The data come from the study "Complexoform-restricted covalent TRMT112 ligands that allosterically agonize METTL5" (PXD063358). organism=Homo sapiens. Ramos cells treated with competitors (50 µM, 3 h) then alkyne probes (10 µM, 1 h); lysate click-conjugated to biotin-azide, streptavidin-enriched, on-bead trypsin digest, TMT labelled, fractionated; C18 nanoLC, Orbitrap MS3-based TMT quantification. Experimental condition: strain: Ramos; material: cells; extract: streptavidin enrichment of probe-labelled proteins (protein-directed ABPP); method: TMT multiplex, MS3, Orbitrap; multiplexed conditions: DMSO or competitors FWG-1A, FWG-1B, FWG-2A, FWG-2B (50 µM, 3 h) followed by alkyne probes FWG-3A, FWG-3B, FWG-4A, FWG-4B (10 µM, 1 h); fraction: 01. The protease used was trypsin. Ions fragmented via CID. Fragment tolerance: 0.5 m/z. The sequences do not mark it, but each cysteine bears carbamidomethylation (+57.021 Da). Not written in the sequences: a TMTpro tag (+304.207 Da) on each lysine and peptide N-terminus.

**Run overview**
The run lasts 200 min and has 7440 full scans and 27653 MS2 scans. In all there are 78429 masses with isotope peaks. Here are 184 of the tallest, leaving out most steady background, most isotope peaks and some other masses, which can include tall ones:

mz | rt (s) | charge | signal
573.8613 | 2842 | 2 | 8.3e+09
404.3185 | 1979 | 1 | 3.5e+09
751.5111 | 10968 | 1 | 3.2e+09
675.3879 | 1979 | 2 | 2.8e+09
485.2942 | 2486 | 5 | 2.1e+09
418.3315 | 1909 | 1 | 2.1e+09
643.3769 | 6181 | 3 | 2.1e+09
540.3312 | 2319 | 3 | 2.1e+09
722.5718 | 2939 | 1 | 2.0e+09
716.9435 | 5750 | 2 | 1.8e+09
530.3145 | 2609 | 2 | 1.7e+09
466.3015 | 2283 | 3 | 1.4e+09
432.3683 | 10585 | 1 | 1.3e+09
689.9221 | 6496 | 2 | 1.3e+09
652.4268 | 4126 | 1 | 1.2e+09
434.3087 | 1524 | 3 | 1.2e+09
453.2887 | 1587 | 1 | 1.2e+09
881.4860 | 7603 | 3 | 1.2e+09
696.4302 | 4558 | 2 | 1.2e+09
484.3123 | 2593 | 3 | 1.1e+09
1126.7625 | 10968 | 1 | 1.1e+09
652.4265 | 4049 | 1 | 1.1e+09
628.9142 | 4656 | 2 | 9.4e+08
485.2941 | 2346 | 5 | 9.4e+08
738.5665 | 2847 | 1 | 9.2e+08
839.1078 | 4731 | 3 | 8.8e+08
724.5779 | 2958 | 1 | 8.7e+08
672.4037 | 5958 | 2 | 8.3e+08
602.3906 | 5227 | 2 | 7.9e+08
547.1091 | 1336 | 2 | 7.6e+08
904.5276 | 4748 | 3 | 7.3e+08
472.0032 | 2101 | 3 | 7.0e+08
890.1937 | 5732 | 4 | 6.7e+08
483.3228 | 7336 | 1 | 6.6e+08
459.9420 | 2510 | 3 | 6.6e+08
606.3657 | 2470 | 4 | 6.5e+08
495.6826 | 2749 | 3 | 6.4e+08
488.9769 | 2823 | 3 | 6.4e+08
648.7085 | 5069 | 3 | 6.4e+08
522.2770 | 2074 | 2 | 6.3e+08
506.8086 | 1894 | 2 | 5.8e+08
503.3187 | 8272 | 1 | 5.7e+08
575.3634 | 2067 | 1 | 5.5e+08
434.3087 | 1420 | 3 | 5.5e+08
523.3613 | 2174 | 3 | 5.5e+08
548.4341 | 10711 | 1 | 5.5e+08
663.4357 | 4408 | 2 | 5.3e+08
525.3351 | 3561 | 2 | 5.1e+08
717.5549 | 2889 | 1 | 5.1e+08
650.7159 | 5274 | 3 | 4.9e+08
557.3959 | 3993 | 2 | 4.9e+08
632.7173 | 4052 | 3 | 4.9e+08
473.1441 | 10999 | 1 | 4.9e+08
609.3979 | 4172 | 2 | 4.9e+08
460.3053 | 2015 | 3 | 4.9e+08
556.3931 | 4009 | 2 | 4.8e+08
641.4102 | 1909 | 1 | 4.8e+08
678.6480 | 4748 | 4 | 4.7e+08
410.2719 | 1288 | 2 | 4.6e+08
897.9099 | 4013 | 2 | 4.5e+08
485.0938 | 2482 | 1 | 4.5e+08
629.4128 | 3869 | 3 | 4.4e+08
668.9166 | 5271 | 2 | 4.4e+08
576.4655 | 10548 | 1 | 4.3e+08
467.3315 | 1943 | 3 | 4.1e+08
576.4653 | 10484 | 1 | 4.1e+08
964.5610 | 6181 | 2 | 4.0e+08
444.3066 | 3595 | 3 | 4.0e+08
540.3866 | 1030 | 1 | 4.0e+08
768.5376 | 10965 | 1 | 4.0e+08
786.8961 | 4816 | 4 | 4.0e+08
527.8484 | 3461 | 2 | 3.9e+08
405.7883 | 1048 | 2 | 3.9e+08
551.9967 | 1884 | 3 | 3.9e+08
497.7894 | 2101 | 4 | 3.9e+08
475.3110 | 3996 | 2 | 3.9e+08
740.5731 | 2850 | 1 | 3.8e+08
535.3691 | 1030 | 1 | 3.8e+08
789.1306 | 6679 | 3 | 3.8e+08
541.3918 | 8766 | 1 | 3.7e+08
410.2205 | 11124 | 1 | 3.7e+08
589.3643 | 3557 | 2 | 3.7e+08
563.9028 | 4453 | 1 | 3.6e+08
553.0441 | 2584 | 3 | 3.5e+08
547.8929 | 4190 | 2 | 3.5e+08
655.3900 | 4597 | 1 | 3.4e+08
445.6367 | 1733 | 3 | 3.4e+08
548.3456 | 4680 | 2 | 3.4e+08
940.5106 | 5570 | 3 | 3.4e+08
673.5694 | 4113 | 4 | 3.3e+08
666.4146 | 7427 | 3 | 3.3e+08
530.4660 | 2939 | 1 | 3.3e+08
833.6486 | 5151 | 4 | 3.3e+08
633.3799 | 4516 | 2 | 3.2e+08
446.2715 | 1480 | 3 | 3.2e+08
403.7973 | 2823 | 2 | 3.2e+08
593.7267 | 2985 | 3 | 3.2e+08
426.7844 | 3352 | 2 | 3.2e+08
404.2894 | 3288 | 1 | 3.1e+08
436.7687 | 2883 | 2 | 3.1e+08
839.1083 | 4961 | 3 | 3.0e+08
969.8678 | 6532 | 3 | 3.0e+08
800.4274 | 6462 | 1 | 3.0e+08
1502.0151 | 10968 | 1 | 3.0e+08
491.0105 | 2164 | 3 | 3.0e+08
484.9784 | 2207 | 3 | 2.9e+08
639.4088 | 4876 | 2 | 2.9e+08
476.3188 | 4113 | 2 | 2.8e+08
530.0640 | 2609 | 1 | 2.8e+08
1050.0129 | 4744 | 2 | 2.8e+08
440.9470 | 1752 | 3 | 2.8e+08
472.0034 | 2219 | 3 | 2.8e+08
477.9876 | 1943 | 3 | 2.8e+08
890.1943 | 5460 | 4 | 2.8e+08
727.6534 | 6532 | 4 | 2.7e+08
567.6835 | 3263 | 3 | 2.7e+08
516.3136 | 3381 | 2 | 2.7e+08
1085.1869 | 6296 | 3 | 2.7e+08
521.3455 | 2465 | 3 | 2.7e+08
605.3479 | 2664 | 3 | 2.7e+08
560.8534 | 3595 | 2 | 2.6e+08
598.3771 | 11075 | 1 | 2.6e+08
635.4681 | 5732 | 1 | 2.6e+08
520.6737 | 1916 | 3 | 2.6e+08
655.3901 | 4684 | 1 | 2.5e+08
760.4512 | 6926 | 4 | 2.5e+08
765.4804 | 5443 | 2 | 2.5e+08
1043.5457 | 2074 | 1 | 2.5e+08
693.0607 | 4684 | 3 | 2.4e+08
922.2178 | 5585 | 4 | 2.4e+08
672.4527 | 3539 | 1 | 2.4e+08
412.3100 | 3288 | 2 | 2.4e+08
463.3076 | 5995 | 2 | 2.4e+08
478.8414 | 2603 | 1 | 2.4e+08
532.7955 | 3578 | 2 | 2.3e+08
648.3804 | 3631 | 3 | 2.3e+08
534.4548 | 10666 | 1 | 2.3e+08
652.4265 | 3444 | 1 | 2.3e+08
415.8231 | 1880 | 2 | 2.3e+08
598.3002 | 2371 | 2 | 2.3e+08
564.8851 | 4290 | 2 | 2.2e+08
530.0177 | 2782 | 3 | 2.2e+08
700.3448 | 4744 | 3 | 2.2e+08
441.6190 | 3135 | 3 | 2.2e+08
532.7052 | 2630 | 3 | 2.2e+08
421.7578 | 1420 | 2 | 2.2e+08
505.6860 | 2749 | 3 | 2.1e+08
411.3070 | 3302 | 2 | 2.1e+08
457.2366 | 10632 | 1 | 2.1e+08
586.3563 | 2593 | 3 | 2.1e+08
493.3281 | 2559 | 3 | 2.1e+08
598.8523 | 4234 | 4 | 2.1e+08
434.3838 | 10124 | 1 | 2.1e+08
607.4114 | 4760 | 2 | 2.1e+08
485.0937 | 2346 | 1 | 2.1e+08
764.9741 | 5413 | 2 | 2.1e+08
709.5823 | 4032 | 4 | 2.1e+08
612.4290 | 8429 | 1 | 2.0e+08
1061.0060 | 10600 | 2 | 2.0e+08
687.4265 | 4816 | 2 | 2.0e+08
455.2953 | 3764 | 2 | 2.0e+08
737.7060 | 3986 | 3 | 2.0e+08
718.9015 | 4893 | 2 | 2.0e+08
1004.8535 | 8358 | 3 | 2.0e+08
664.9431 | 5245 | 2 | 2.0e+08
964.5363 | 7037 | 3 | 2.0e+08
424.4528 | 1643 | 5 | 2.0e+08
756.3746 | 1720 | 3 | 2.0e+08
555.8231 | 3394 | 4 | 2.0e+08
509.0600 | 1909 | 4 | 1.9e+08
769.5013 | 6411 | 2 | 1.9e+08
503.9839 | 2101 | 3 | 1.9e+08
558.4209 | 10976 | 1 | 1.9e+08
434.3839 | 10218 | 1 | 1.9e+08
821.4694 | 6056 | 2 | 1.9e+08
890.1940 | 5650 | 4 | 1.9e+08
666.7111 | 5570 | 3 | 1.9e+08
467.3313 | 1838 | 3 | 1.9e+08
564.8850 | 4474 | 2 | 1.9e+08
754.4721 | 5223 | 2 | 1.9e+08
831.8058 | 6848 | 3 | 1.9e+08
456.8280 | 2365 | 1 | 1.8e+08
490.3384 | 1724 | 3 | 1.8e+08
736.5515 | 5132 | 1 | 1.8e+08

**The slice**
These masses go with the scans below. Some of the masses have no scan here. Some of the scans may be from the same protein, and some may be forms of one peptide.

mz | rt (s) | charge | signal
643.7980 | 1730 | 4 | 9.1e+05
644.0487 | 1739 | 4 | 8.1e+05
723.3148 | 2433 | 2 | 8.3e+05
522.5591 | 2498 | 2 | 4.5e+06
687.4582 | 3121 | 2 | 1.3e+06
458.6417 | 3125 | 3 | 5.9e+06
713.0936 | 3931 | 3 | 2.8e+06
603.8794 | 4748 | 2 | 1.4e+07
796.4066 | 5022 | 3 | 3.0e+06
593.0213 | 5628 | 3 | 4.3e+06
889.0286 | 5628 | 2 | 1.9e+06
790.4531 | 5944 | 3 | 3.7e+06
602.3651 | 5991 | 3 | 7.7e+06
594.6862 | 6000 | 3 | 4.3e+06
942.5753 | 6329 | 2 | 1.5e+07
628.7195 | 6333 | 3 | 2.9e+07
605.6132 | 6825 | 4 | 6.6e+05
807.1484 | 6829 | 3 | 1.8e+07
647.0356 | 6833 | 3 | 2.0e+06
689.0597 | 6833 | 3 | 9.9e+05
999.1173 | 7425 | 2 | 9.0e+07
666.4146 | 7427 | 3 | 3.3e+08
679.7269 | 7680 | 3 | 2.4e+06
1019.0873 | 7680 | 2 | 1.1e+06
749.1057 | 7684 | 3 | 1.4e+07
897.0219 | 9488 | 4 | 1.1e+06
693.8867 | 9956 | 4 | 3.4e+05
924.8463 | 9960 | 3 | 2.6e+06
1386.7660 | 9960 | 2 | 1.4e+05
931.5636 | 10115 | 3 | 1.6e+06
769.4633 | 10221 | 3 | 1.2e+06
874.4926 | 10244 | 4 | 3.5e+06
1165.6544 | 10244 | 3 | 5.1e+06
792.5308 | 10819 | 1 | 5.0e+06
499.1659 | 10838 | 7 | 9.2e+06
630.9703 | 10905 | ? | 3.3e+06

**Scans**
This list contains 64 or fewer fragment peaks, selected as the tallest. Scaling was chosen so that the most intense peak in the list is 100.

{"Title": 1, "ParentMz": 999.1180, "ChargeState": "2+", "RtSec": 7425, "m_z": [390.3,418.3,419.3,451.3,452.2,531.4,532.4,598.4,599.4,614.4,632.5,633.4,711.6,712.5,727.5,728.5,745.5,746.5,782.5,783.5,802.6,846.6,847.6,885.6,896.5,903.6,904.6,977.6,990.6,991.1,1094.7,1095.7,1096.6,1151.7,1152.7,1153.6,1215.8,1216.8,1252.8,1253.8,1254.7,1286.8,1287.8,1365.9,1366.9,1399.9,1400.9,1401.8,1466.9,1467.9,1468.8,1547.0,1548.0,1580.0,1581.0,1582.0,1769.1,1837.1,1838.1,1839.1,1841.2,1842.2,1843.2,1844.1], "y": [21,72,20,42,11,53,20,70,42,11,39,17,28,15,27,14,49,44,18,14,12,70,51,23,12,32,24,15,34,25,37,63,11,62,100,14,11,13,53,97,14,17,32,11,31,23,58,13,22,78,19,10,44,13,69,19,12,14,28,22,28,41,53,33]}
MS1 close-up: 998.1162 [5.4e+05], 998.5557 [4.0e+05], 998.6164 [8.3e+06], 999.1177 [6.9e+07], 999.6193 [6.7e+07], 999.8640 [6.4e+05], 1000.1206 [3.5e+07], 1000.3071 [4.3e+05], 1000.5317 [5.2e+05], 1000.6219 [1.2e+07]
Proposed sequence: IITLTGPTNAIFK
Reliability: confident, 99%
From: Poly(rC)-binding protein 1 (PCBP1, Q15365)
Peak annotations: a1 390.3 | b1 418.3 | b1 iso1 419.3 | y1 451.3 | y1 iso1 452.2 | b2 531.4 | b2 iso1 532.4 | y2 598.4 | b3-H2O 614.4 | b3 632.5 | b3 iso1 633.4 | y3 711.6 | y3 iso1 712.5 | b4-H2O 727.5 | b4-H2O iso1 728.5 | b4 745.5 | y4 782.5 | b5 846.6 | b6-H2O 885.6 | y5 896.5 | b6 903.6 | y7 1094.7 | y8 1151.7 | b9 1215.8 | y9 1252.8 | b10 1286.8 | y10 1365.9 | b11 1399.9 | y11 1466.9 | b12 1547.0 | y12 1580.0

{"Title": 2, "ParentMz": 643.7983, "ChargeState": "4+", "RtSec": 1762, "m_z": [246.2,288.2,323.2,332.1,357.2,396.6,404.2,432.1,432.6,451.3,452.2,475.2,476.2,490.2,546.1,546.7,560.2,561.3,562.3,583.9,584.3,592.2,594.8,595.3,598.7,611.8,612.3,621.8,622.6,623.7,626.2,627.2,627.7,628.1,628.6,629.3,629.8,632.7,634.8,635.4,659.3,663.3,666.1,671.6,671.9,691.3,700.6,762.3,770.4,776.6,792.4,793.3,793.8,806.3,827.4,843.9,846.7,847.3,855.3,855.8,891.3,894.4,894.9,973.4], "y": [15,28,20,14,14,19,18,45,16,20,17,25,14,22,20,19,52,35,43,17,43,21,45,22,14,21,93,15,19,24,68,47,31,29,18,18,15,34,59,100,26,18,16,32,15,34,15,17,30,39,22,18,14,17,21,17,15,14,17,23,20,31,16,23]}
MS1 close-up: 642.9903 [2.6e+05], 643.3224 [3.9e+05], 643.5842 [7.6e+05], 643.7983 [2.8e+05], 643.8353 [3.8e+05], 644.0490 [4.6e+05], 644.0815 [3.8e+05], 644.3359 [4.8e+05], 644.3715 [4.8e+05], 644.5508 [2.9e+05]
Proposed sequence: SEAAEAGNGAETM[+15.9949]AAEAESAQTR
Reliability: fairly confident, 90%
From: A-kinase anchor protein 8 (AKAP8, O43823)
Peak annotations: y3 404.2 | y4 475.2 | y5 562.3 | b3 592.2 | b4 663.3 | y6 691.3 | y7 762.3 | b5 792.4 | y17++ 855.8 | y8 891.3

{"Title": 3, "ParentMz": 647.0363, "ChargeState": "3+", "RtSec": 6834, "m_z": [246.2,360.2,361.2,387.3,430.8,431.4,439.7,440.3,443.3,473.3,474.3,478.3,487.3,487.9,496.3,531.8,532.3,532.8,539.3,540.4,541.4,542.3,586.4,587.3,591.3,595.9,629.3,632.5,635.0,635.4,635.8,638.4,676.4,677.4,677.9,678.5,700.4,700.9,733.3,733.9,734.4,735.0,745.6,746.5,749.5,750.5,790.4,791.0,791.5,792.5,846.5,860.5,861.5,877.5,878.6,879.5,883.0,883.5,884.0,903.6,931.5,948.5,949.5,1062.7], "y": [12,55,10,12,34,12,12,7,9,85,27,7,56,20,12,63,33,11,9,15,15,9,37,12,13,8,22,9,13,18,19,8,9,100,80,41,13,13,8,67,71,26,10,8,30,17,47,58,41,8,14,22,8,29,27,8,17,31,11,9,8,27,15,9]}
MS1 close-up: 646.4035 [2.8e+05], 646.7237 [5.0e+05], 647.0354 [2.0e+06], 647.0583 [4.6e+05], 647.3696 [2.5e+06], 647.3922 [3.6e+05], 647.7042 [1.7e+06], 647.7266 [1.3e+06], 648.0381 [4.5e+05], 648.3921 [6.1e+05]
Proposed sequence: GSAASISLAQYLINAR
Reliability: confident, 99%
From: Poly(rC)-binding protein 1 (PCBP1, Q15365)
Peak annotations: y2 246.2 | y3 360.2 | y3 iso1 361.2 | y4 473.3 | y4 iso1 474.3 | b8-H2O++ 487.3 | b8++ 496.3 | b9++ 532.3 | y5 586.4 | y5 iso1 587.3 | b4 591.3 | b10++ 595.9 | b11++ 677.4 | b12++ 733.9 | y6 749.5 | y6 iso1 750.5 | b13++ 790.4 | b7-H2O or y7-NH3 860.5 | y7 877.5 | b15++ 883.0 | y8-NH3 931.5 | y8 948.5 | y8 iso1 949.5 | b9 1062.7

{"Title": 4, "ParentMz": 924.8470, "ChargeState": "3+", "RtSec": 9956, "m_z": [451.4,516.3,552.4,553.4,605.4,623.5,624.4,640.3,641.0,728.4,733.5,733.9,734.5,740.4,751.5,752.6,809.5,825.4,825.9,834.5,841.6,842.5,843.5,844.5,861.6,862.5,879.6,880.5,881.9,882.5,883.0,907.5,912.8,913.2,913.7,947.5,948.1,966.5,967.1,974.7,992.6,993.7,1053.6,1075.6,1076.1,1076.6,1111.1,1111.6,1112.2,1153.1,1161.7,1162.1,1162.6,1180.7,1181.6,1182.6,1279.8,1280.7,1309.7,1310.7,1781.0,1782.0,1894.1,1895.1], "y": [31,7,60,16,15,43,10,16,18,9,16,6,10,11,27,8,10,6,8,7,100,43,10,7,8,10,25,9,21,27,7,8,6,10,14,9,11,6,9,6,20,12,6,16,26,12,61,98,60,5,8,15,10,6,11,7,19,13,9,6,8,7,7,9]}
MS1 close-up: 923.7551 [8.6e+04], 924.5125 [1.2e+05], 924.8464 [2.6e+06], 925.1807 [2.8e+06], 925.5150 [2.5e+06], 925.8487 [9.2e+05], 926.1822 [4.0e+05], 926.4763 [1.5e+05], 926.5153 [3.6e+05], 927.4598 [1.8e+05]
Proposed sequence: YM[+15.9949]LLPNQVWDSIIQQATK
Reliability: confident, 99%
From: Exportin-1 (XPO1, O14980)
Peak annotations: y1 451.4 | y2 552.4 | y2 iso1 553.4 | y3-H2O 605.4 | y3 623.5 | y3 iso1 624.4 | b3 728.4 | b9++ or y4-H2O 733.5 | y4 751.5 | y4 iso1 752.6 | b11-H2O++ 825.4 | b11++ 834.5 | b4 841.6 | b4 iso1 842.5 | y5-NH3 862.5 | y5 879.6 | y5 iso1 880.5 | b12-H2O++ 881.9 | b13++ 947.5 | y14++ 966.5 | y6-H2O 974.7 | y6 992.6 | y6 iso1 993.7 | b15++ 1075.6 | b16++ 1111.1 | b17++ 1161.7 | b7-H2O 1162.6 | b7 1180.7 | b8 1279.8 | b8 iso1 1280.7 | b12 1781.0 | b12 iso1 1782.0 | b13 1894.1 | b13 iso1 1895.1

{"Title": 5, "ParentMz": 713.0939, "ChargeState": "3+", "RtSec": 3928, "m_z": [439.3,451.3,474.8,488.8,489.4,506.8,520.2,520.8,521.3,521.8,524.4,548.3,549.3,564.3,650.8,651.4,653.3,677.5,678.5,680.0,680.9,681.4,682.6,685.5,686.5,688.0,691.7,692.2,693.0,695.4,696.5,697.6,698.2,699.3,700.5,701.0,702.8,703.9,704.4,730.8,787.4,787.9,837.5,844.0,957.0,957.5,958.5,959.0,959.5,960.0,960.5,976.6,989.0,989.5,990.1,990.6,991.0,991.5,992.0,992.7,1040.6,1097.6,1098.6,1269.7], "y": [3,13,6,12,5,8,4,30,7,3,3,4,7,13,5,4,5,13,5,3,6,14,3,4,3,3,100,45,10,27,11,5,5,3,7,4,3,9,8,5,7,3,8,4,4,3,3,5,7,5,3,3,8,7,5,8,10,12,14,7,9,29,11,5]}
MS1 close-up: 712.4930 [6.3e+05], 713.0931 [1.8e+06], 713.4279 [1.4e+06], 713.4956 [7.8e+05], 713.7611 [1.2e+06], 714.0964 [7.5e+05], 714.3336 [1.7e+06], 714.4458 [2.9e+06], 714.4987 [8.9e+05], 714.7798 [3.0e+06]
Proposed sequence: KM[+15.9949]GVPYCIIK
Reliability: confident, 99%
From: Large ribosomal subunit protein eL8 (RPL7A, P62424)
Peak annotations: y1 451.3 | b4++ 520.8 | y6++ 549.3 | y2 564.3 | b6++ 650.8 | y3 677.5 | y3 iso1 678.5 | y9++ 701.0 | b7++ 730.8 | b8++ 787.4 | y4 837.5 | b9++ 844.0 | b4 1040.6 | y6 1097.6 | y6 iso1 1098.6

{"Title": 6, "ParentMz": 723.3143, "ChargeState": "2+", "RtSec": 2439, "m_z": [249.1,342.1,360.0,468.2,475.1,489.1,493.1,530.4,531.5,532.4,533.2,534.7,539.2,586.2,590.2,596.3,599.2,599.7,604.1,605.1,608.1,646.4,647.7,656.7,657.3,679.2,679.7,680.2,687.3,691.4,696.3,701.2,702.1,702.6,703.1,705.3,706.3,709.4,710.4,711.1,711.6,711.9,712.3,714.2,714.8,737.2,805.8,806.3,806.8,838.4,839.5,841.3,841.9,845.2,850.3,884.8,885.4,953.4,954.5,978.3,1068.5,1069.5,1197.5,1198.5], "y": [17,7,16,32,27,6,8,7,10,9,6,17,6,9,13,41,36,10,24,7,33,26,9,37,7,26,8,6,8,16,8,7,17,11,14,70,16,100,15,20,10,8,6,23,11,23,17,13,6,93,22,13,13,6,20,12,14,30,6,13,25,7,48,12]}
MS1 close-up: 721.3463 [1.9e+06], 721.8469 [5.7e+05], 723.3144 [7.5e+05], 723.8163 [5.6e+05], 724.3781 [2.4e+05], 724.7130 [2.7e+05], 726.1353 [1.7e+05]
Proposed sequence: YQIEDDEDD
Reliability: confident, 99%
From: Protein timeless homolog (TIMELESS, Q9UNS1)
Peak annotations: y2 249.1 | y3-H2O 360.0 | b1 468.2 | y4-H2O 475.1 | y4 493.1 | y5-H2O 590.2 | b2 596.3 | y5 608.1 | b3-H2O 691.4 | b3 709.4 | b3 iso1 710.4 | p-H2O++ 714.2 | y6 737.2 | b4 838.4 | b4 iso1 839.5 | y7 850.3 | b5 953.4 | b5 iso1 954.5 | y8 978.3 | b6 1068.5 | b6 iso1 1069.5 | b7 1197.5 | b7 iso1 1198.5

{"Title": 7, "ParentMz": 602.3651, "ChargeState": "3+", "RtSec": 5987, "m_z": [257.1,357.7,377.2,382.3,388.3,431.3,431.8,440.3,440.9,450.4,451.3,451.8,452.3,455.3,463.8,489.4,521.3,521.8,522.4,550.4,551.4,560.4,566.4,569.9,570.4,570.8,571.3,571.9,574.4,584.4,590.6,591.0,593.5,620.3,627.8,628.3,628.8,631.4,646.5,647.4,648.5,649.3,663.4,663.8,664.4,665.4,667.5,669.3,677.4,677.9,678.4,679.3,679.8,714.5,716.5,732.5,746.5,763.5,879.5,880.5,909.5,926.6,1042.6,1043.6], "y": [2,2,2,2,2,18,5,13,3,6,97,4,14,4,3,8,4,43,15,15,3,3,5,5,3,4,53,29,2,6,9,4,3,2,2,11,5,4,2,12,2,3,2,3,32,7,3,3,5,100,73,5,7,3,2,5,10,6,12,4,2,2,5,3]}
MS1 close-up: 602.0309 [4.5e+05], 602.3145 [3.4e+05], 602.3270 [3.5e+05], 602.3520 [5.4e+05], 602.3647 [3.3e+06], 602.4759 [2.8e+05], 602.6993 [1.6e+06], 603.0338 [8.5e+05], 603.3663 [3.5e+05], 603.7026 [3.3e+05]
Proposed sequence: AAIATFYVNVK
Reliability: confident, 99%
From: Centromere protein U (CENPU, Q71F23)
Peak annotations: b6-H2O++ 431.3 | b6++ 440.3 | y1 451.3 | y5++ 463.8 | b7++ 521.8 | y2 550.4 | y2 iso1 551.4 | b3 560.4 | b8++ 571.3 | b9++ 628.3 | b4 631.4 | y3-H2O 646.5 | y3-NH3 647.4 | y3-NH3 iso1 648.5 | y3 664.4 | y3 iso1 665.4 | b10++ 677.9 | b5-H2O 714.5 | b5 732.5 | y4-NH3 746.5 | y4 763.5 | b6 879.5 | b6 iso1 880.5 | y5-NH3 909.5 | y5 926.6 | b7 1042.6 | b7 iso1 1043.6

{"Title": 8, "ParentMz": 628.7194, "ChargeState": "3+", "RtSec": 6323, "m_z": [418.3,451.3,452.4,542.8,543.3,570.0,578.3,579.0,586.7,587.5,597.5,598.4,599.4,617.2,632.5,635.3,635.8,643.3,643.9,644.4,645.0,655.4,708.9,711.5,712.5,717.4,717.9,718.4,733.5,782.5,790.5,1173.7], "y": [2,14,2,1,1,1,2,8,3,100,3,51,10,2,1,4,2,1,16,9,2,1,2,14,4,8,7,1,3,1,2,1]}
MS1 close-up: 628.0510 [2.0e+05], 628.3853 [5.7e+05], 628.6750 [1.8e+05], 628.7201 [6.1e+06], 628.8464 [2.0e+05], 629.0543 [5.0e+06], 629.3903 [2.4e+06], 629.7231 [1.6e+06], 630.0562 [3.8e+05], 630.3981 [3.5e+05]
Against scan 1, this peptide measures about 113.09 Da lighter. The peaks in common include that scan's b1, y1, y2, y3 and y4. Shifted by that mass: that scan's b4 to 632.5 (b3 here), b5 to 733.5 (b4 here), b6 to 790.5 (b5 here), b10 to 1173.7 (b9 here).
Proposed sequence: ITLTGPTNAIFK
Reliability: confident, 99%
From: Poly(rC)-binding protein 1 (PCBP1, Q15365)
Peak annotations: b1 418.3 | y1 451.3 | y1 iso1 452.4 | b9-H2O++ 578.3 | b9++ 587.5 | y2 598.4 | y2 iso1 599.4 | b3 632.5 | b10++ 643.9 | y3 711.5 | y3 iso1 712.5 | b11++ 717.4 | b4 733.5 | y4 782.5 | b5 790.5 | b9 1173.7

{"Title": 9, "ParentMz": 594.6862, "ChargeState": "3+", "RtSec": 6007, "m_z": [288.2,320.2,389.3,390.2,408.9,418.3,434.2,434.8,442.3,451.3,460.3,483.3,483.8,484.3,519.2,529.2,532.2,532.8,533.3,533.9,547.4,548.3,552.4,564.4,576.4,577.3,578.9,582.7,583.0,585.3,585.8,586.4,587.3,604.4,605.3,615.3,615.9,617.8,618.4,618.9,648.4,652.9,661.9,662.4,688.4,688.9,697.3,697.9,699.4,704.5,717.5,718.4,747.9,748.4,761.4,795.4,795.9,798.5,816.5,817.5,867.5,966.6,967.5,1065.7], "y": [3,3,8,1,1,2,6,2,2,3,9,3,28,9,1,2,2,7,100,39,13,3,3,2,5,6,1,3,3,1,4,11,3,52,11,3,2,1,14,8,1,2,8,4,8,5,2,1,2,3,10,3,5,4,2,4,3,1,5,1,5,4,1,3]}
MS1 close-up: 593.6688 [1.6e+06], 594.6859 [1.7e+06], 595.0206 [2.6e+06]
Proposed sequence: ISQAYVVLGSATLR
Reliability: confident, 99%
From: DnaJ homolog subfamily C member 30, mitochondrial (DNAJC30, Q96LL9)
Peak annotations: y2 288.2 | y3 389.3 | y3 iso1 390.2 | b1 418.3 | y4 460.3 | b6++ 483.8 | b7++ 533.3 | y5 547.4 | y5 iso1 548.3 | y6-H2O 586.4 | y6 604.4 | y6 iso1 605.3 | b9++ 618.4 | b11-H2O++ 688.4 | y7-H2O 699.4 | b4 704.5 | y7 717.5 | y7 iso1 718.4 | b12++ 747.9 | b13-H2O++ 795.4 | y8 816.5 | y8 iso1 817.5 | b5 867.5 | b6 966.6 | b6 iso1 967.5 | b7 1065.7

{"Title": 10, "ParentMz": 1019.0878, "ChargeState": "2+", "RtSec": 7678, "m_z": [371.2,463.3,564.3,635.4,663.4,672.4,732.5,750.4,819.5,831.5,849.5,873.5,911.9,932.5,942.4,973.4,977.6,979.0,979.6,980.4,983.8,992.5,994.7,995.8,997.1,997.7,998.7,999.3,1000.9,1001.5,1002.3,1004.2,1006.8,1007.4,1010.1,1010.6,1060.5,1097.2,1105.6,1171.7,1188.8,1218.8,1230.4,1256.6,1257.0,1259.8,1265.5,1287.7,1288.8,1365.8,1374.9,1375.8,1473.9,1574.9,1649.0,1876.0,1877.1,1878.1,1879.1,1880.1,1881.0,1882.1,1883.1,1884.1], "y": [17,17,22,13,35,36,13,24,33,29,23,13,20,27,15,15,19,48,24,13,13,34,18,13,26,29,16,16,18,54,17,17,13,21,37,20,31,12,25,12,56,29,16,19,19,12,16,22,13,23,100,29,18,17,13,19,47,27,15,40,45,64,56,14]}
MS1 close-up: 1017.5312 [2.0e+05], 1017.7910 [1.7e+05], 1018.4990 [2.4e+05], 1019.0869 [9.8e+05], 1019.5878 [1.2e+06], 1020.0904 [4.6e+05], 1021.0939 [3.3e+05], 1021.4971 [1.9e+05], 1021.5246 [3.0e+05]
Proposed sequence: GTTVSVQQLFSTLPVR
Reliability: confident, 99%
From: Mismatch repair endonuclease PMS2 (PMS2, P54278)
Peak annotations: y3 371.2 | b2 463.3 | b3 564.3 | a4 635.4 | b4 663.4 | y6 672.4 | b5-H2O 732.5 | b5 750.4 | y7 819.5 | b6-H2O 831.5 | b6 849.5 | y8 932.5 | b7 977.6 | p-H2O++ 1010.1 | y9 1060.5 | b8 1105.6 | y10-NH3 1171.7 | y10 1188.8 | b9 1218.8 | y11 1287.7 | y11 iso1 1288.8 | b10 1365.8 | y12 1374.9 | y12 iso1 1375.8 | y13 1473.9 | y14 1574.9 | b13-H2O 1649.0

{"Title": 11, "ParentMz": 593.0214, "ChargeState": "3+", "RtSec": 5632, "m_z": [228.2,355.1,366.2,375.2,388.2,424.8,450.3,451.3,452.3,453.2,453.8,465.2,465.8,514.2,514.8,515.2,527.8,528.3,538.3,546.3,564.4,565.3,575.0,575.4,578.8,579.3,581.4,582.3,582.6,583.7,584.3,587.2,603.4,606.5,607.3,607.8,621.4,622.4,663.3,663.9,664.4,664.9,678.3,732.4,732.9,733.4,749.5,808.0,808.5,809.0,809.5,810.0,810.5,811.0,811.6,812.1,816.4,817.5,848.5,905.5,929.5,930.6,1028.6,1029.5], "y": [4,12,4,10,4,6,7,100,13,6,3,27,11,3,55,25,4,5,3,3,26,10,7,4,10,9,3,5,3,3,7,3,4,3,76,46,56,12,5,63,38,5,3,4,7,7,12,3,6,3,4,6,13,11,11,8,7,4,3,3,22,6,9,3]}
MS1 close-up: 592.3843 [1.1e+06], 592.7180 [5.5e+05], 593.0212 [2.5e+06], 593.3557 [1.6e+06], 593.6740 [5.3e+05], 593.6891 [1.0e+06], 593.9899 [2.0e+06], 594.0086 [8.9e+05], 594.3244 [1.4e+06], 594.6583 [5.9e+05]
Proposed sequence: FGGSYIVQGLK
Reliability: confident, 99%
From: Protein timeless homolog (TIMELESS, Q9UNS1)
Peak annotations: y4++ 375.2 | y5++ 424.8 | y1 451.3 | b6++ 465.2 | b7++ 514.8 | a3 538.3 | y2 564.4 | y2 iso1 565.3 | b8++ 578.8 | y3-H2O 603.4 | y8++ 606.5 | b9++ 607.3 | y3 621.4 | y3 iso1 622.4 | b10++ 664.4 | y4-NH3 732.4 | y4 749.5 | b5 816.4 | b5 iso1 817.5 | y5 848.5 | b6 929.5 | b6 iso1 930.6 | b7 1028.6 | b7 iso1 1029.5

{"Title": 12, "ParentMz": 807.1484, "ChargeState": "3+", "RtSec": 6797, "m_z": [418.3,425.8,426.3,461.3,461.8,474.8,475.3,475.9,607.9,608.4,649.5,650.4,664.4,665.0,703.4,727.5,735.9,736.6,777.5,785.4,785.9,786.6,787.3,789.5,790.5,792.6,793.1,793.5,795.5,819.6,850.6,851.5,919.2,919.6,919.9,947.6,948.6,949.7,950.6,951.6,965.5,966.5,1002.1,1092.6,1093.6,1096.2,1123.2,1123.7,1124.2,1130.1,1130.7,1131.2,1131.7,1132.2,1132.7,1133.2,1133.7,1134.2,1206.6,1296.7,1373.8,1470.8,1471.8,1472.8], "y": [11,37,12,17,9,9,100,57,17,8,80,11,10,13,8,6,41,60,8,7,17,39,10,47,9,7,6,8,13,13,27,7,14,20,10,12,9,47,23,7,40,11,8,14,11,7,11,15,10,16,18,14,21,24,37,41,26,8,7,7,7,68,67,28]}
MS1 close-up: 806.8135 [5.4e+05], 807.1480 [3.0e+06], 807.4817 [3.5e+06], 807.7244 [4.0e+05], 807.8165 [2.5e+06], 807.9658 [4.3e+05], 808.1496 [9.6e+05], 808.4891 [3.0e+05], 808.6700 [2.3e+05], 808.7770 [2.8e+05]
Proposed sequence: LKVPPAINQFTQALDR
Reliability: confident, 99%
From: Large ribosomal subunit protein eL8 (RPL7A, P62424)
Peak annotations: b1 418.3 | b2++ or y7++ 425.8 | b3++ 475.3 | b6++ 607.9 | b7++ 664.4 | y6 703.4 | y13++ 735.9 | b2 or y7 850.6 | b3 949.7 | b3 iso1 950.6 | y9 1092.6 | y9 iso1 1093.6 | b15++ 1123.2 | y12 1373.8 | y13 1470.8 | y13 iso1 1471.8

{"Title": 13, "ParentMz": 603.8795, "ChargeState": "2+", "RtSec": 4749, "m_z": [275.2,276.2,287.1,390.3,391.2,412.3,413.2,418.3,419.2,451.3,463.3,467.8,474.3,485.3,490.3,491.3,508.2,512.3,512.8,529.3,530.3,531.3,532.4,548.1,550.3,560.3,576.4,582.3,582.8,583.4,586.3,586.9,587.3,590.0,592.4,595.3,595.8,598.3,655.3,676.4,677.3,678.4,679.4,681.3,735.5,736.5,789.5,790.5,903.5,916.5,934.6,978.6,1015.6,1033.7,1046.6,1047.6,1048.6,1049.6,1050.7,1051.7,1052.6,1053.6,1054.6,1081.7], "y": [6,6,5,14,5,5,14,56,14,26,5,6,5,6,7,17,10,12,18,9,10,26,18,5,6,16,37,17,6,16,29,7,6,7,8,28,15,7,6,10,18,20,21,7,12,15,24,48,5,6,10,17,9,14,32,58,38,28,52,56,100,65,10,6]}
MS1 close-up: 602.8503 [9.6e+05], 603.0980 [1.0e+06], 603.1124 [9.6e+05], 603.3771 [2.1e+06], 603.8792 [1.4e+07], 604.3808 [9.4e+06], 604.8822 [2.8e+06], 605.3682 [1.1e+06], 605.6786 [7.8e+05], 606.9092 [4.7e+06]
Proposed sequence: LLFGPTVR
Reliability: tentative, 55%
From: Small ribosomal subunit protein uS2m (MRPS2, Q9Y399), if the peptide is right
Peak annotations: a1 390.3 | b1 418.3 | b1 iso1 419.2 | y5-NH3 512.3 | y5 529.3 | b2 531.3 | y6 676.4 | b3 678.4 | b4 735.5 | y7 789.5

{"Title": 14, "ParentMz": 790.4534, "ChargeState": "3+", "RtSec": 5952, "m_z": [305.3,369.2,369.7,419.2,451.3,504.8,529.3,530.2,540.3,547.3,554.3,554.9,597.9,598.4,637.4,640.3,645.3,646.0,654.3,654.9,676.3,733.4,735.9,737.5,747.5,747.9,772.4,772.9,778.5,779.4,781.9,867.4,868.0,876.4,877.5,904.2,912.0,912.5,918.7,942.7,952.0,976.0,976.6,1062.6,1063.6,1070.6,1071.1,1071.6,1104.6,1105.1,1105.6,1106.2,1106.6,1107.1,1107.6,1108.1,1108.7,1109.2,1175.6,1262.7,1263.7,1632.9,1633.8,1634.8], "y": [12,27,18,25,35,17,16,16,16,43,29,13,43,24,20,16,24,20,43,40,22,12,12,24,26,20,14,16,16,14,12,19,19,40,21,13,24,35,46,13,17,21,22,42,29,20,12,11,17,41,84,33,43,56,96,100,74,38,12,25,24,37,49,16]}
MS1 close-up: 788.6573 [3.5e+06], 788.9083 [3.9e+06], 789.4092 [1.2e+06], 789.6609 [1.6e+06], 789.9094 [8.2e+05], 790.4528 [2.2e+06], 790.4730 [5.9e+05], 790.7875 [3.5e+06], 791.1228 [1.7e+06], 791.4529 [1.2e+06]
Proposed sequence: KPSSVSLWSLEQPFR
Reliability: confident, 99%
From: Phosphatidylinositol 4,5-bisphosphate 3-kinase catalytic subunit delta isoform (PIK3CD, O00329)
Peak annotations: y2-NH3 305.3 | b1++ 369.2 | y3 419.2 | b4++ 504.8 | y4-H2O 529.3 | y4-NH3 530.2 | y4 547.3 | b5++ 554.3 | b6++ 597.9 | b7++ 654.3 | y5 676.3 | b1 737.5 | b8++ 747.5 | y6-NH3 772.4 | b9-H2O++ 781.9 | y7 876.4 | y7 iso1 877.5 | b11++ 912.5 | b12++ 976.0 | y8 1062.6 | y8 iso1 1063.6 | b5 1107.6 | y9 1175.6 | y10 1262.7 | y10 iso1 1263.7 | y14 1632.9

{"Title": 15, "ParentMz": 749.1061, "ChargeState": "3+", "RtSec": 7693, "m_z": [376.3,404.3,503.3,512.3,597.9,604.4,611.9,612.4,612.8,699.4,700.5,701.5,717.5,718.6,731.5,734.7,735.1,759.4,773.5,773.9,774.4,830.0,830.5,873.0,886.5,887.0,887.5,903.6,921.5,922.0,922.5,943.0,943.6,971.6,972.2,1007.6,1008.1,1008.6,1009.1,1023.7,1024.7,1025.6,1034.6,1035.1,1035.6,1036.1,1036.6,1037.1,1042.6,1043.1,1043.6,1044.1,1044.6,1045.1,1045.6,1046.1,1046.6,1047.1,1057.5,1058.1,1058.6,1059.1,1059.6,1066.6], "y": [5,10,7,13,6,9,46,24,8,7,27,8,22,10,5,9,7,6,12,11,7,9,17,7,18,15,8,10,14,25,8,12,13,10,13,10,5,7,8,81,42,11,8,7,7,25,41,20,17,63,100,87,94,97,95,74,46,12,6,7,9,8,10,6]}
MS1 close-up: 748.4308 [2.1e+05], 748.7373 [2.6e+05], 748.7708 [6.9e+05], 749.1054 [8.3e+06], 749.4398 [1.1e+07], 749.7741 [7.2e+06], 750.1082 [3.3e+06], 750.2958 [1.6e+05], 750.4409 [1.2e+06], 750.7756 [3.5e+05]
Proposed sequence: VVTLWYRPPELLLGER
Reliability: confident, 99%
From: Cyclin-dependent kinase 9 (CDK9, P50750)
Peak annotations: a1 376.3 | b1 404.3 | b2 503.3 | y9++ 512.3 | b3 604.4 | b7++ 611.9 | b4-H2O 699.4 | y6 700.5 | y6 iso1 701.5 | b4 717.5 | b4 iso1 718.6 | b10++ 773.5 | b11++ 830.0 | b12++ 886.5 | b5 903.6 | y15++ 921.5 | b13++ 943.0 | b14++ 971.6 | y9 1023.7 | y9 iso1 1024.7 | b15++ 1036.6 | b6 1066.6

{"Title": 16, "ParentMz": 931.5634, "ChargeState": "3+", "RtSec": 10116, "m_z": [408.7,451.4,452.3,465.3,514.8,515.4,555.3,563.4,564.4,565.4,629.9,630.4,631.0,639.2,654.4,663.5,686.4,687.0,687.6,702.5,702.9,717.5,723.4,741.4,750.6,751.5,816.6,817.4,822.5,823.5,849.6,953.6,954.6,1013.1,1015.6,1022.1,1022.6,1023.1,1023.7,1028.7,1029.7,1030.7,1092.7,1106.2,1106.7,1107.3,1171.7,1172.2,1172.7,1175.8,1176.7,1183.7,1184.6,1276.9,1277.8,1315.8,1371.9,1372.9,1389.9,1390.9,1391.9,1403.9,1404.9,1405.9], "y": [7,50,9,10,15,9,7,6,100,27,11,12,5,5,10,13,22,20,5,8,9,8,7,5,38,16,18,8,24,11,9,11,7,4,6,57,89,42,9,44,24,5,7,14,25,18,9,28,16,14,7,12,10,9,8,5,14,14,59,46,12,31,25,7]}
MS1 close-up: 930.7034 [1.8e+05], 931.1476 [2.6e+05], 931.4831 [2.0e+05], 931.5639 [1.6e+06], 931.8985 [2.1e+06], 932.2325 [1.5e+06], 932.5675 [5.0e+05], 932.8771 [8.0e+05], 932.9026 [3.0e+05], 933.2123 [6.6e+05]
Proposed sequence: LNGQVLVFTLPLTDQVSVIK
Reliability: confident, 99%
From: Splicing factor 3A subunit 1 (SF3A1, Q15459)
Peak annotations: y1 451.4 | y1 iso1 452.3 | b2-NH3 515.4 | y2 564.4 | y2 iso1 565.4 | y3 663.5 | b10-H2O++ 686.4 | y10++ 702.5 | b4 717.5 | y4 750.6 | y4 iso1 751.5 | b5 816.6 | b5 iso1 817.4 | y5 849.6 | b16-H2O++ 1013.1 | b16++ 1022.1 | b7 1028.7 | b7 iso1 1029.7 | y7 1092.7 | b18-H2O++ 1106.2 | b19++ 1171.7 | b8 1175.8 | b9 1276.9 | b9 iso1 1277.8 | b10-H2O 1371.9 | b10-H2O iso1 1372.9 | b10 1389.9 | b10 iso1 1390.9 | y10 1403.9 | y10 iso1 1404.9

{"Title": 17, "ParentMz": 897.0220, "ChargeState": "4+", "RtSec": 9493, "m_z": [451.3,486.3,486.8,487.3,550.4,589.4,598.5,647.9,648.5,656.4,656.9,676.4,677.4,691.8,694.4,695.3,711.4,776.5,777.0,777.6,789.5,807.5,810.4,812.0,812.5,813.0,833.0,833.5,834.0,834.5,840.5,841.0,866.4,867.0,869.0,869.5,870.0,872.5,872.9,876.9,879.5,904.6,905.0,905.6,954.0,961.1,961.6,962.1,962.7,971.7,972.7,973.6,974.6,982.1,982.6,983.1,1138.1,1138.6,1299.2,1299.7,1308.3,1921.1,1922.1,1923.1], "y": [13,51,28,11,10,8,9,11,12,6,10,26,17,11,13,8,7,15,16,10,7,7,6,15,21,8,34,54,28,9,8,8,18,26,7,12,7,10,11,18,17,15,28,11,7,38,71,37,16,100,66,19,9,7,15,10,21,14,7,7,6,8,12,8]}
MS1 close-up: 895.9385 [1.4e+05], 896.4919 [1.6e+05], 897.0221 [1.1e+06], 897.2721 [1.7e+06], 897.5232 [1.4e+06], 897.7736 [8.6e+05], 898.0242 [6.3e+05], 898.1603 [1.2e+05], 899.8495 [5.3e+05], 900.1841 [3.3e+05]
Proposed sequence: GPPPSGIATLVSGIAGGAIPGQAPGSVPGPGLVK
Reliability: tentative, 60%
From: Isoform 3 of Dynactin subunit 1 (DCTN1, Q14203-3), if the peptide is right
Peak annotations: y1 451.3 | y7++ 486.3 | y2 550.4 | b10++ 598.5 | y11++ 656.4 | b14++ 776.5 | b15++ 812.0 | y15++ 833.0 | b16++ 840.5 | b17++ 869.5 | b18++ 904.6 | y18++ 954.0 | b19++ 961.1 | y7 971.7 | y7 iso1 972.7 | y19++ 982.1 | b19 1921.1 | b19 iso1 1922.1

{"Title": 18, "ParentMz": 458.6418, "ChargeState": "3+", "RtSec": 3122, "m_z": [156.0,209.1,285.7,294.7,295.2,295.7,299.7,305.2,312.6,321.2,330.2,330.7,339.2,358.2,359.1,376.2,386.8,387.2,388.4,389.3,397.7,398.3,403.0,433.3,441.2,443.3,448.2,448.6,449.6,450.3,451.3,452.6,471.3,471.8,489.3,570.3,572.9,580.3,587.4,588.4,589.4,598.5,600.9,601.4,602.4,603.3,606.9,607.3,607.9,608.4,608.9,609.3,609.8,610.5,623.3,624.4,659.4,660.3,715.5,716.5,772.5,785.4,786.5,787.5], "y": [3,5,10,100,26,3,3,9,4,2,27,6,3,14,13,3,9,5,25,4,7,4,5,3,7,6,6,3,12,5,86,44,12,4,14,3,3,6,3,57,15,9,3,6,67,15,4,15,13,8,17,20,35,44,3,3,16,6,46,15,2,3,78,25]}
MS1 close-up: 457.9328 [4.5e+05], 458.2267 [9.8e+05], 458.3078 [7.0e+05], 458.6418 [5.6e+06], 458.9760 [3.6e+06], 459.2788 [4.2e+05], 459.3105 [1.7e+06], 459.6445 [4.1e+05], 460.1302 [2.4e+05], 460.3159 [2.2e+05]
Proposed sequence: ALLLAHK
Reliability: confident, 99%
From: Protein timeless homolog (TIMELESS, Q9UNS1)
Peak annotations: y2++ 294.7 | y3++ 330.2 | b4++ 358.2 | b1 376.2 | y4++ 386.8 | y1-H2O 433.3 | y5++ 443.3 | y1 451.3 | p-H2O+++ 452.6 | b2-H2O 471.3 | b2 489.3 | y2 588.4 | y2 iso1 589.4 | b3 602.4 | b3 iso1 603.3 | y3 659.4 | y3 iso1 660.3 | b4 715.5 | b4 iso1 716.5 | y4 772.5 | b5 786.5 | b5 iso1 787.5

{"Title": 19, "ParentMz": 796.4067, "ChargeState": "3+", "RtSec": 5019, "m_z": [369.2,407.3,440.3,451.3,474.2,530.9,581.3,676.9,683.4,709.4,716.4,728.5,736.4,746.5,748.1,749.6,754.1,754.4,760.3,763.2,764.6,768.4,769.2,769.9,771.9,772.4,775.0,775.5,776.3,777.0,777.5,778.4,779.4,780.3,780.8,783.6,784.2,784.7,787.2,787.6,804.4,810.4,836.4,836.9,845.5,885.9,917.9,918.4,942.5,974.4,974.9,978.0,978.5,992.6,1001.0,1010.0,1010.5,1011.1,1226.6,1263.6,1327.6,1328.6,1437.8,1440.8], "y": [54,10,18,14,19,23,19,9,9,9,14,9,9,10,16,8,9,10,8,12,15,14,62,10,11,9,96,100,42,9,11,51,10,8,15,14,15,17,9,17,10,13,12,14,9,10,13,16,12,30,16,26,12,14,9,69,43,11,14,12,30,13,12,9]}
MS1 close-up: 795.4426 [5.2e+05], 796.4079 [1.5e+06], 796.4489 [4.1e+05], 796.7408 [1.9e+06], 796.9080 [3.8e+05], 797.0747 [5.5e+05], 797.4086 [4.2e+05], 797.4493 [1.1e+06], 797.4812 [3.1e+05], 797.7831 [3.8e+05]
Proposed sequence: GM[+15.9949]LSTHLTSM[+15.9949]FEYLAPPR
Reliability: confident, 99%
From: Cyclin-dependent kinase 9 (CDK9, P50750)
Peak annotations: y3 369.2 | y4 440.3 | b6++ 474.2 | b7++ 530.9 | b8++ 581.3 | b4 709.4 | y6 716.4 | b11++ 771.9 | b5 810.4 | b12++ 836.9 | y7 845.5 | b13++ 917.9 | b14++ 974.4 | y8 992.6 | b15-H2O++ 1001.0 | b15++ 1010.0 | y10 1226.6 | y11 1327.6 | y11 iso1 1328.6 | y12 1440.8

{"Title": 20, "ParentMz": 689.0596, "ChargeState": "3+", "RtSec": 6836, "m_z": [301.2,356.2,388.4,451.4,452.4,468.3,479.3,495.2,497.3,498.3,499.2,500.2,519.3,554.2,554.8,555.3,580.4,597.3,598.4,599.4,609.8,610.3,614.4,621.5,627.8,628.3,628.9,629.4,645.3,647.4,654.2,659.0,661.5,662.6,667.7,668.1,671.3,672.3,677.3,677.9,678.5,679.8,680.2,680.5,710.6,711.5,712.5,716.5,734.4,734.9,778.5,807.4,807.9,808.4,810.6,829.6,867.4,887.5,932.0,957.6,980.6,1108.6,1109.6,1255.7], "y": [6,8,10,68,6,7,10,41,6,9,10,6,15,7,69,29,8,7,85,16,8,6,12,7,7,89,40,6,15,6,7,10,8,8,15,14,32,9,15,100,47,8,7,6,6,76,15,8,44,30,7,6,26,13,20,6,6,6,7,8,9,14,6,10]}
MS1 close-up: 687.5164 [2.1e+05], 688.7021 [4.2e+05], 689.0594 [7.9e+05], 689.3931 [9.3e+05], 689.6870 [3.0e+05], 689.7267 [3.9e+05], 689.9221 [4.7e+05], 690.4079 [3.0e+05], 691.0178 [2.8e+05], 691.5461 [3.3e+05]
Proposed sequence: YSPSQIGAFVLM[+15.9949]K
Reliability: confident, 99%
From: Stress-70 protein, mitochondrial (HSPA9, P38646)
Peak annotations: y3++ 356.2 | y1 451.4 | y1 iso1 452.4 | b1 468.3 | y5++ 479.3 | b7++ 519.3 | b8++ 554.8 | b2 555.3 | y2-H2O 580.4 | y2 598.4 | y2 iso1 599.4 | b9++ 628.3 | b10++ 677.9 | y3 711.5 | y3 iso1 712.5 | b11++ 734.4 | b12++ 807.9 | y4 810.6 | b5 867.4 | y5 957.6 | b6 980.6 | b8 1108.6 | b8 iso1 1109.6 | b9 1255.7

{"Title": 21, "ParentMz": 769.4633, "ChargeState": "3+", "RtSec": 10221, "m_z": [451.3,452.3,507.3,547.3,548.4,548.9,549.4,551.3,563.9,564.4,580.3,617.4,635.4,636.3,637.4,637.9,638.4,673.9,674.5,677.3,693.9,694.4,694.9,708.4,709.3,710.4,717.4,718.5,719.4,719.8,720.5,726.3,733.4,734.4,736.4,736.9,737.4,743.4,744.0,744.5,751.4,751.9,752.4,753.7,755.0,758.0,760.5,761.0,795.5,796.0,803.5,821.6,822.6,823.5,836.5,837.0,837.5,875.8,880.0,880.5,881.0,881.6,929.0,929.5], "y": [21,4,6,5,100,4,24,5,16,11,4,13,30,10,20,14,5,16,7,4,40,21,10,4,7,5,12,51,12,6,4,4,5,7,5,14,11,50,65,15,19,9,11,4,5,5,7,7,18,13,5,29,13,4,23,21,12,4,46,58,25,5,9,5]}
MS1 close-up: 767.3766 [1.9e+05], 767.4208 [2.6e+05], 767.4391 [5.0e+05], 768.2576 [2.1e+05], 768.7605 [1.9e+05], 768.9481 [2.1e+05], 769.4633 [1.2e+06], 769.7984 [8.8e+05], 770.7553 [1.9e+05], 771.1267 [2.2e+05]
Proposed sequence: QLPQEIIFLVWSPK
Reliability: fairly confident, 90%
From: Anaphase-promoting complex subunit 4 (ANAPC4, Q9UJX5)
Peak annotations: y1 451.3 | y1 iso1 452.3 | y2 548.4 | b7++ 563.9 | y3-H2O 617.4 | y3 635.4 | y3 iso1 636.3 | b8++ 637.4 | b9++ 693.9 | b10++ 744.0 | y4-H2O 803.5 | y4 821.6 | y4 iso1 822.6 | b11++ 836.5 | b12++ 880.0

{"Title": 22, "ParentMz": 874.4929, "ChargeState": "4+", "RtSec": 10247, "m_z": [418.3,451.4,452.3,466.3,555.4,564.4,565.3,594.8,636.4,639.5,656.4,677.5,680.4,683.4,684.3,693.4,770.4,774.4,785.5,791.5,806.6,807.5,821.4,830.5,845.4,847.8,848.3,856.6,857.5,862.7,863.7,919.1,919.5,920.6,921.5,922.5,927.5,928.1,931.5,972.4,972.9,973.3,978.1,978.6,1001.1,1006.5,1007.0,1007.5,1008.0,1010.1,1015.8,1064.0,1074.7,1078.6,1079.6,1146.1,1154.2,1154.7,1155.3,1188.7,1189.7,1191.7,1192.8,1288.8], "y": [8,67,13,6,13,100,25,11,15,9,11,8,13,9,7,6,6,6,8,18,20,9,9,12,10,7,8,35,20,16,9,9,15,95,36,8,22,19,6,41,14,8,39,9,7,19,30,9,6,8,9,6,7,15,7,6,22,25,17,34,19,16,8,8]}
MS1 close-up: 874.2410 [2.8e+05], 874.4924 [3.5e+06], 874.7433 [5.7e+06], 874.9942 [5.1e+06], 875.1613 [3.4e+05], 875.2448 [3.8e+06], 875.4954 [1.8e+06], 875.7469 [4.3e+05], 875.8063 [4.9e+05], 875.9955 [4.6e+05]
Proposed sequence: ISTSLNPGNPVNNQIFLQEYVANLLK
Reliability: fairly confident, 90%
From: Exportin-1 (XPO1, O14980)
Peak annotations: b1 418.3 | y1 451.4 | y1 iso1 452.3 | y2 564.4 | y2 iso1 565.3 | y3 677.5 | b4 693.4 | y4 791.5 | b5 806.6 | b5 iso1 807.5 | y5 862.7 | y5 iso1 863.7 | b6 920.6 | b6 iso1 921.5 | b15++ 927.5 | b16++ 1001.1 | b8 1074.7 | y17++ 1154.2 | b9 1188.7 | b9 iso1 1189.7

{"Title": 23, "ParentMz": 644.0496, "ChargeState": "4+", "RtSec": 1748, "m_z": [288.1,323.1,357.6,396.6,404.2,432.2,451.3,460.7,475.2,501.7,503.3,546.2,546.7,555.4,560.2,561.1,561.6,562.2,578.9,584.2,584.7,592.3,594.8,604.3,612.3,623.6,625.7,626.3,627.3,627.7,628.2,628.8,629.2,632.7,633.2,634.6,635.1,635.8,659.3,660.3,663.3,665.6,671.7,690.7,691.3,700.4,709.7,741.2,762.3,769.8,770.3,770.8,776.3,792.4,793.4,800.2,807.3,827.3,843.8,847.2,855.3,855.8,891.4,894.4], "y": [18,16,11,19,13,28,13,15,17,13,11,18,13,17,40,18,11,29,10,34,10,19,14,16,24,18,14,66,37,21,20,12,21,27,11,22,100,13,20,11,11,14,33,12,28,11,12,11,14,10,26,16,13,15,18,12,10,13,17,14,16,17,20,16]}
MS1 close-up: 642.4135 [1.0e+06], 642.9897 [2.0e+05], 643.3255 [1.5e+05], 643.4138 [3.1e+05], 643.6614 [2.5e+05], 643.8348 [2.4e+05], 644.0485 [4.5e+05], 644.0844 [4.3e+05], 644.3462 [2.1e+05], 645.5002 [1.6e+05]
Proposed sequence: SEAAEAGNGAETM[+15.9949]AAEAESAQTR selected as M+1
Reliability: confident, 98%
From: A-kinase anchor protein 8 (AKAP8, O43823)
Peak annotations: y3 404.2 | y4 475.2 | b2-H2O 503.3 | y5 562.2 | b3 592.3 | b4 663.3 | y6 691.3 | y14++ 741.2 | y7 762.3 | y15++ 769.8 | b5 792.4 | y17++ 855.3 | y8 891.4

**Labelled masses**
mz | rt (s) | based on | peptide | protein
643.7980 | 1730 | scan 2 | SEAAEAGNGAETM[+15.9949]AAEAESAQTR | AKAP8
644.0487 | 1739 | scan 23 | SEAAEAGNGAETM[+15.9949]AAEAESAQTR selected as M+1 | AKAP8
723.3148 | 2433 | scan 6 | YQIEDDEDD | TIMELESS
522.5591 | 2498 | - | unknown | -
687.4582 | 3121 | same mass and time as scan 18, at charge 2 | ALLLAHK | TIMELESS
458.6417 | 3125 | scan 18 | ALLLAHK | TIMELESS
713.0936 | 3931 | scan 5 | KM[+15.9949]GVPYCIIK | RPL7A
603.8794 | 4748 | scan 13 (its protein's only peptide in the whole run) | LLFGPTVR (uncertain) | MRPS2, if the peptide is right (rests on one peptide)
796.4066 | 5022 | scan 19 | GM[+15.9949]LSTHLTSM[+15.9949]FEYLAPPR | CDK9
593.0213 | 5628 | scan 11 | FGGSYIVQGLK | TIMELESS
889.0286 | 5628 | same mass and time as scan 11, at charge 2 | FGGSYIVQGLK | TIMELESS
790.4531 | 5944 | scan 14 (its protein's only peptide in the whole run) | KPSSVSLWSLEQPFR | PIK3CD (rests on one peptide)
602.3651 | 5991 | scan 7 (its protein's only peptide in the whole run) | AAIATFYVNVK | CENPU (rests on one peptide)
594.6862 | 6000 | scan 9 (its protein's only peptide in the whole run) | ISQAYVVLGSATLR | DNAJC30 (rests on one peptide)
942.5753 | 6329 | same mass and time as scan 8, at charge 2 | ITLTGPTNAIFK | PCBP1
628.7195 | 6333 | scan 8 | ITLTGPTNAIFK | PCBP1
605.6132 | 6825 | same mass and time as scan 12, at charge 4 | LKVPPAINQFTQALDR | RPL7A
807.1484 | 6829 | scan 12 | LKVPPAINQFTQALDR | RPL7A
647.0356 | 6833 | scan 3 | GSAASISLAQYLINAR | PCBP1
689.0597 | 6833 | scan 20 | YSPSQIGAFVLM[+15.9949]K | HSPA9
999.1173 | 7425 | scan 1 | IITLTGPTNAIFK | PCBP1
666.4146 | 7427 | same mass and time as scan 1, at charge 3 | IITLTGPTNAIFK | PCBP1
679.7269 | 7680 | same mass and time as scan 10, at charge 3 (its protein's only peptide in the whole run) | GTTVSVQQLFSTLPVR | PMS2 (rests on one peptide)
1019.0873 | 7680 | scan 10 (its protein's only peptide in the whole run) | GTTVSVQQLFSTLPVR | PMS2 (rests on one peptide)
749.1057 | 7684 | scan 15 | VVTLWYRPPELLLGER | CDK9
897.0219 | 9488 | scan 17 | GPPPSGIATLVSGIAGGAIPGQAPGSVPGPGLVK (uncertain) | DCTN1, if the peptide is right
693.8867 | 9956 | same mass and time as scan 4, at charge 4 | YM[+15.9949]LLPNQVWDSIIQQATK | XPO1
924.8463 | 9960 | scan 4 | YM[+15.9949]LLPNQVWDSIIQQATK | XPO1
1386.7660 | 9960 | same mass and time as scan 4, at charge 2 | YM[+15.9949]LLPNQVWDSIIQQATK | XPO1
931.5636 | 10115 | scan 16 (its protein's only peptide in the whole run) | LNGQVLVFTLPLTDQVSVIK | SF3A1 (rests on one peptide)
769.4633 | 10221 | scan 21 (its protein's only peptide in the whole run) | QLPQEIIFLVWSPK | ANAPC4 (rests on one peptide)
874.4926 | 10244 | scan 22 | ISTSLNPGNPVNNQIFLQEYVANLLK | XPO1
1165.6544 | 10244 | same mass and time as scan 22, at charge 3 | ISTSLNPGNPVNNQIFLQEYVANLLK | XPO1
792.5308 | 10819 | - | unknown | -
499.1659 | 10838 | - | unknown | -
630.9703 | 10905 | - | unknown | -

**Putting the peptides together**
- Scans 1, 3 and 8: 3 peptides of Poly(rC)-binding protein 1 (PCBP1, Q15365). These scans cover residues 58-70 and 331-346 of its 356 residues.
- Scans 4 and 22: 2 peptides of Exportin-1 (XPO1, O14980). These scans cover residues 657-674 and 958-983 of its 1071 residues.
- Scans 5 and 12: 2 peptides of Large ribosomal subunit protein eL8 (RPL7A, P62424). These scans cover residues 74-89 and 176-185 of its 266 residues.
- Scans 6, 11 and 18: 3 peptides of Protein timeless homolog (TIMELESS, Q9UNS1). These scans cover residues 278-288, 1136-1142 and 1200-1208 of its 1208 residues.
- Scans 15 and 19: 2 peptides of Cyclin-dependent kinase 9 (CDK9, P50750). These scans cover residues 189-204 and 326-343 of its 372 residues.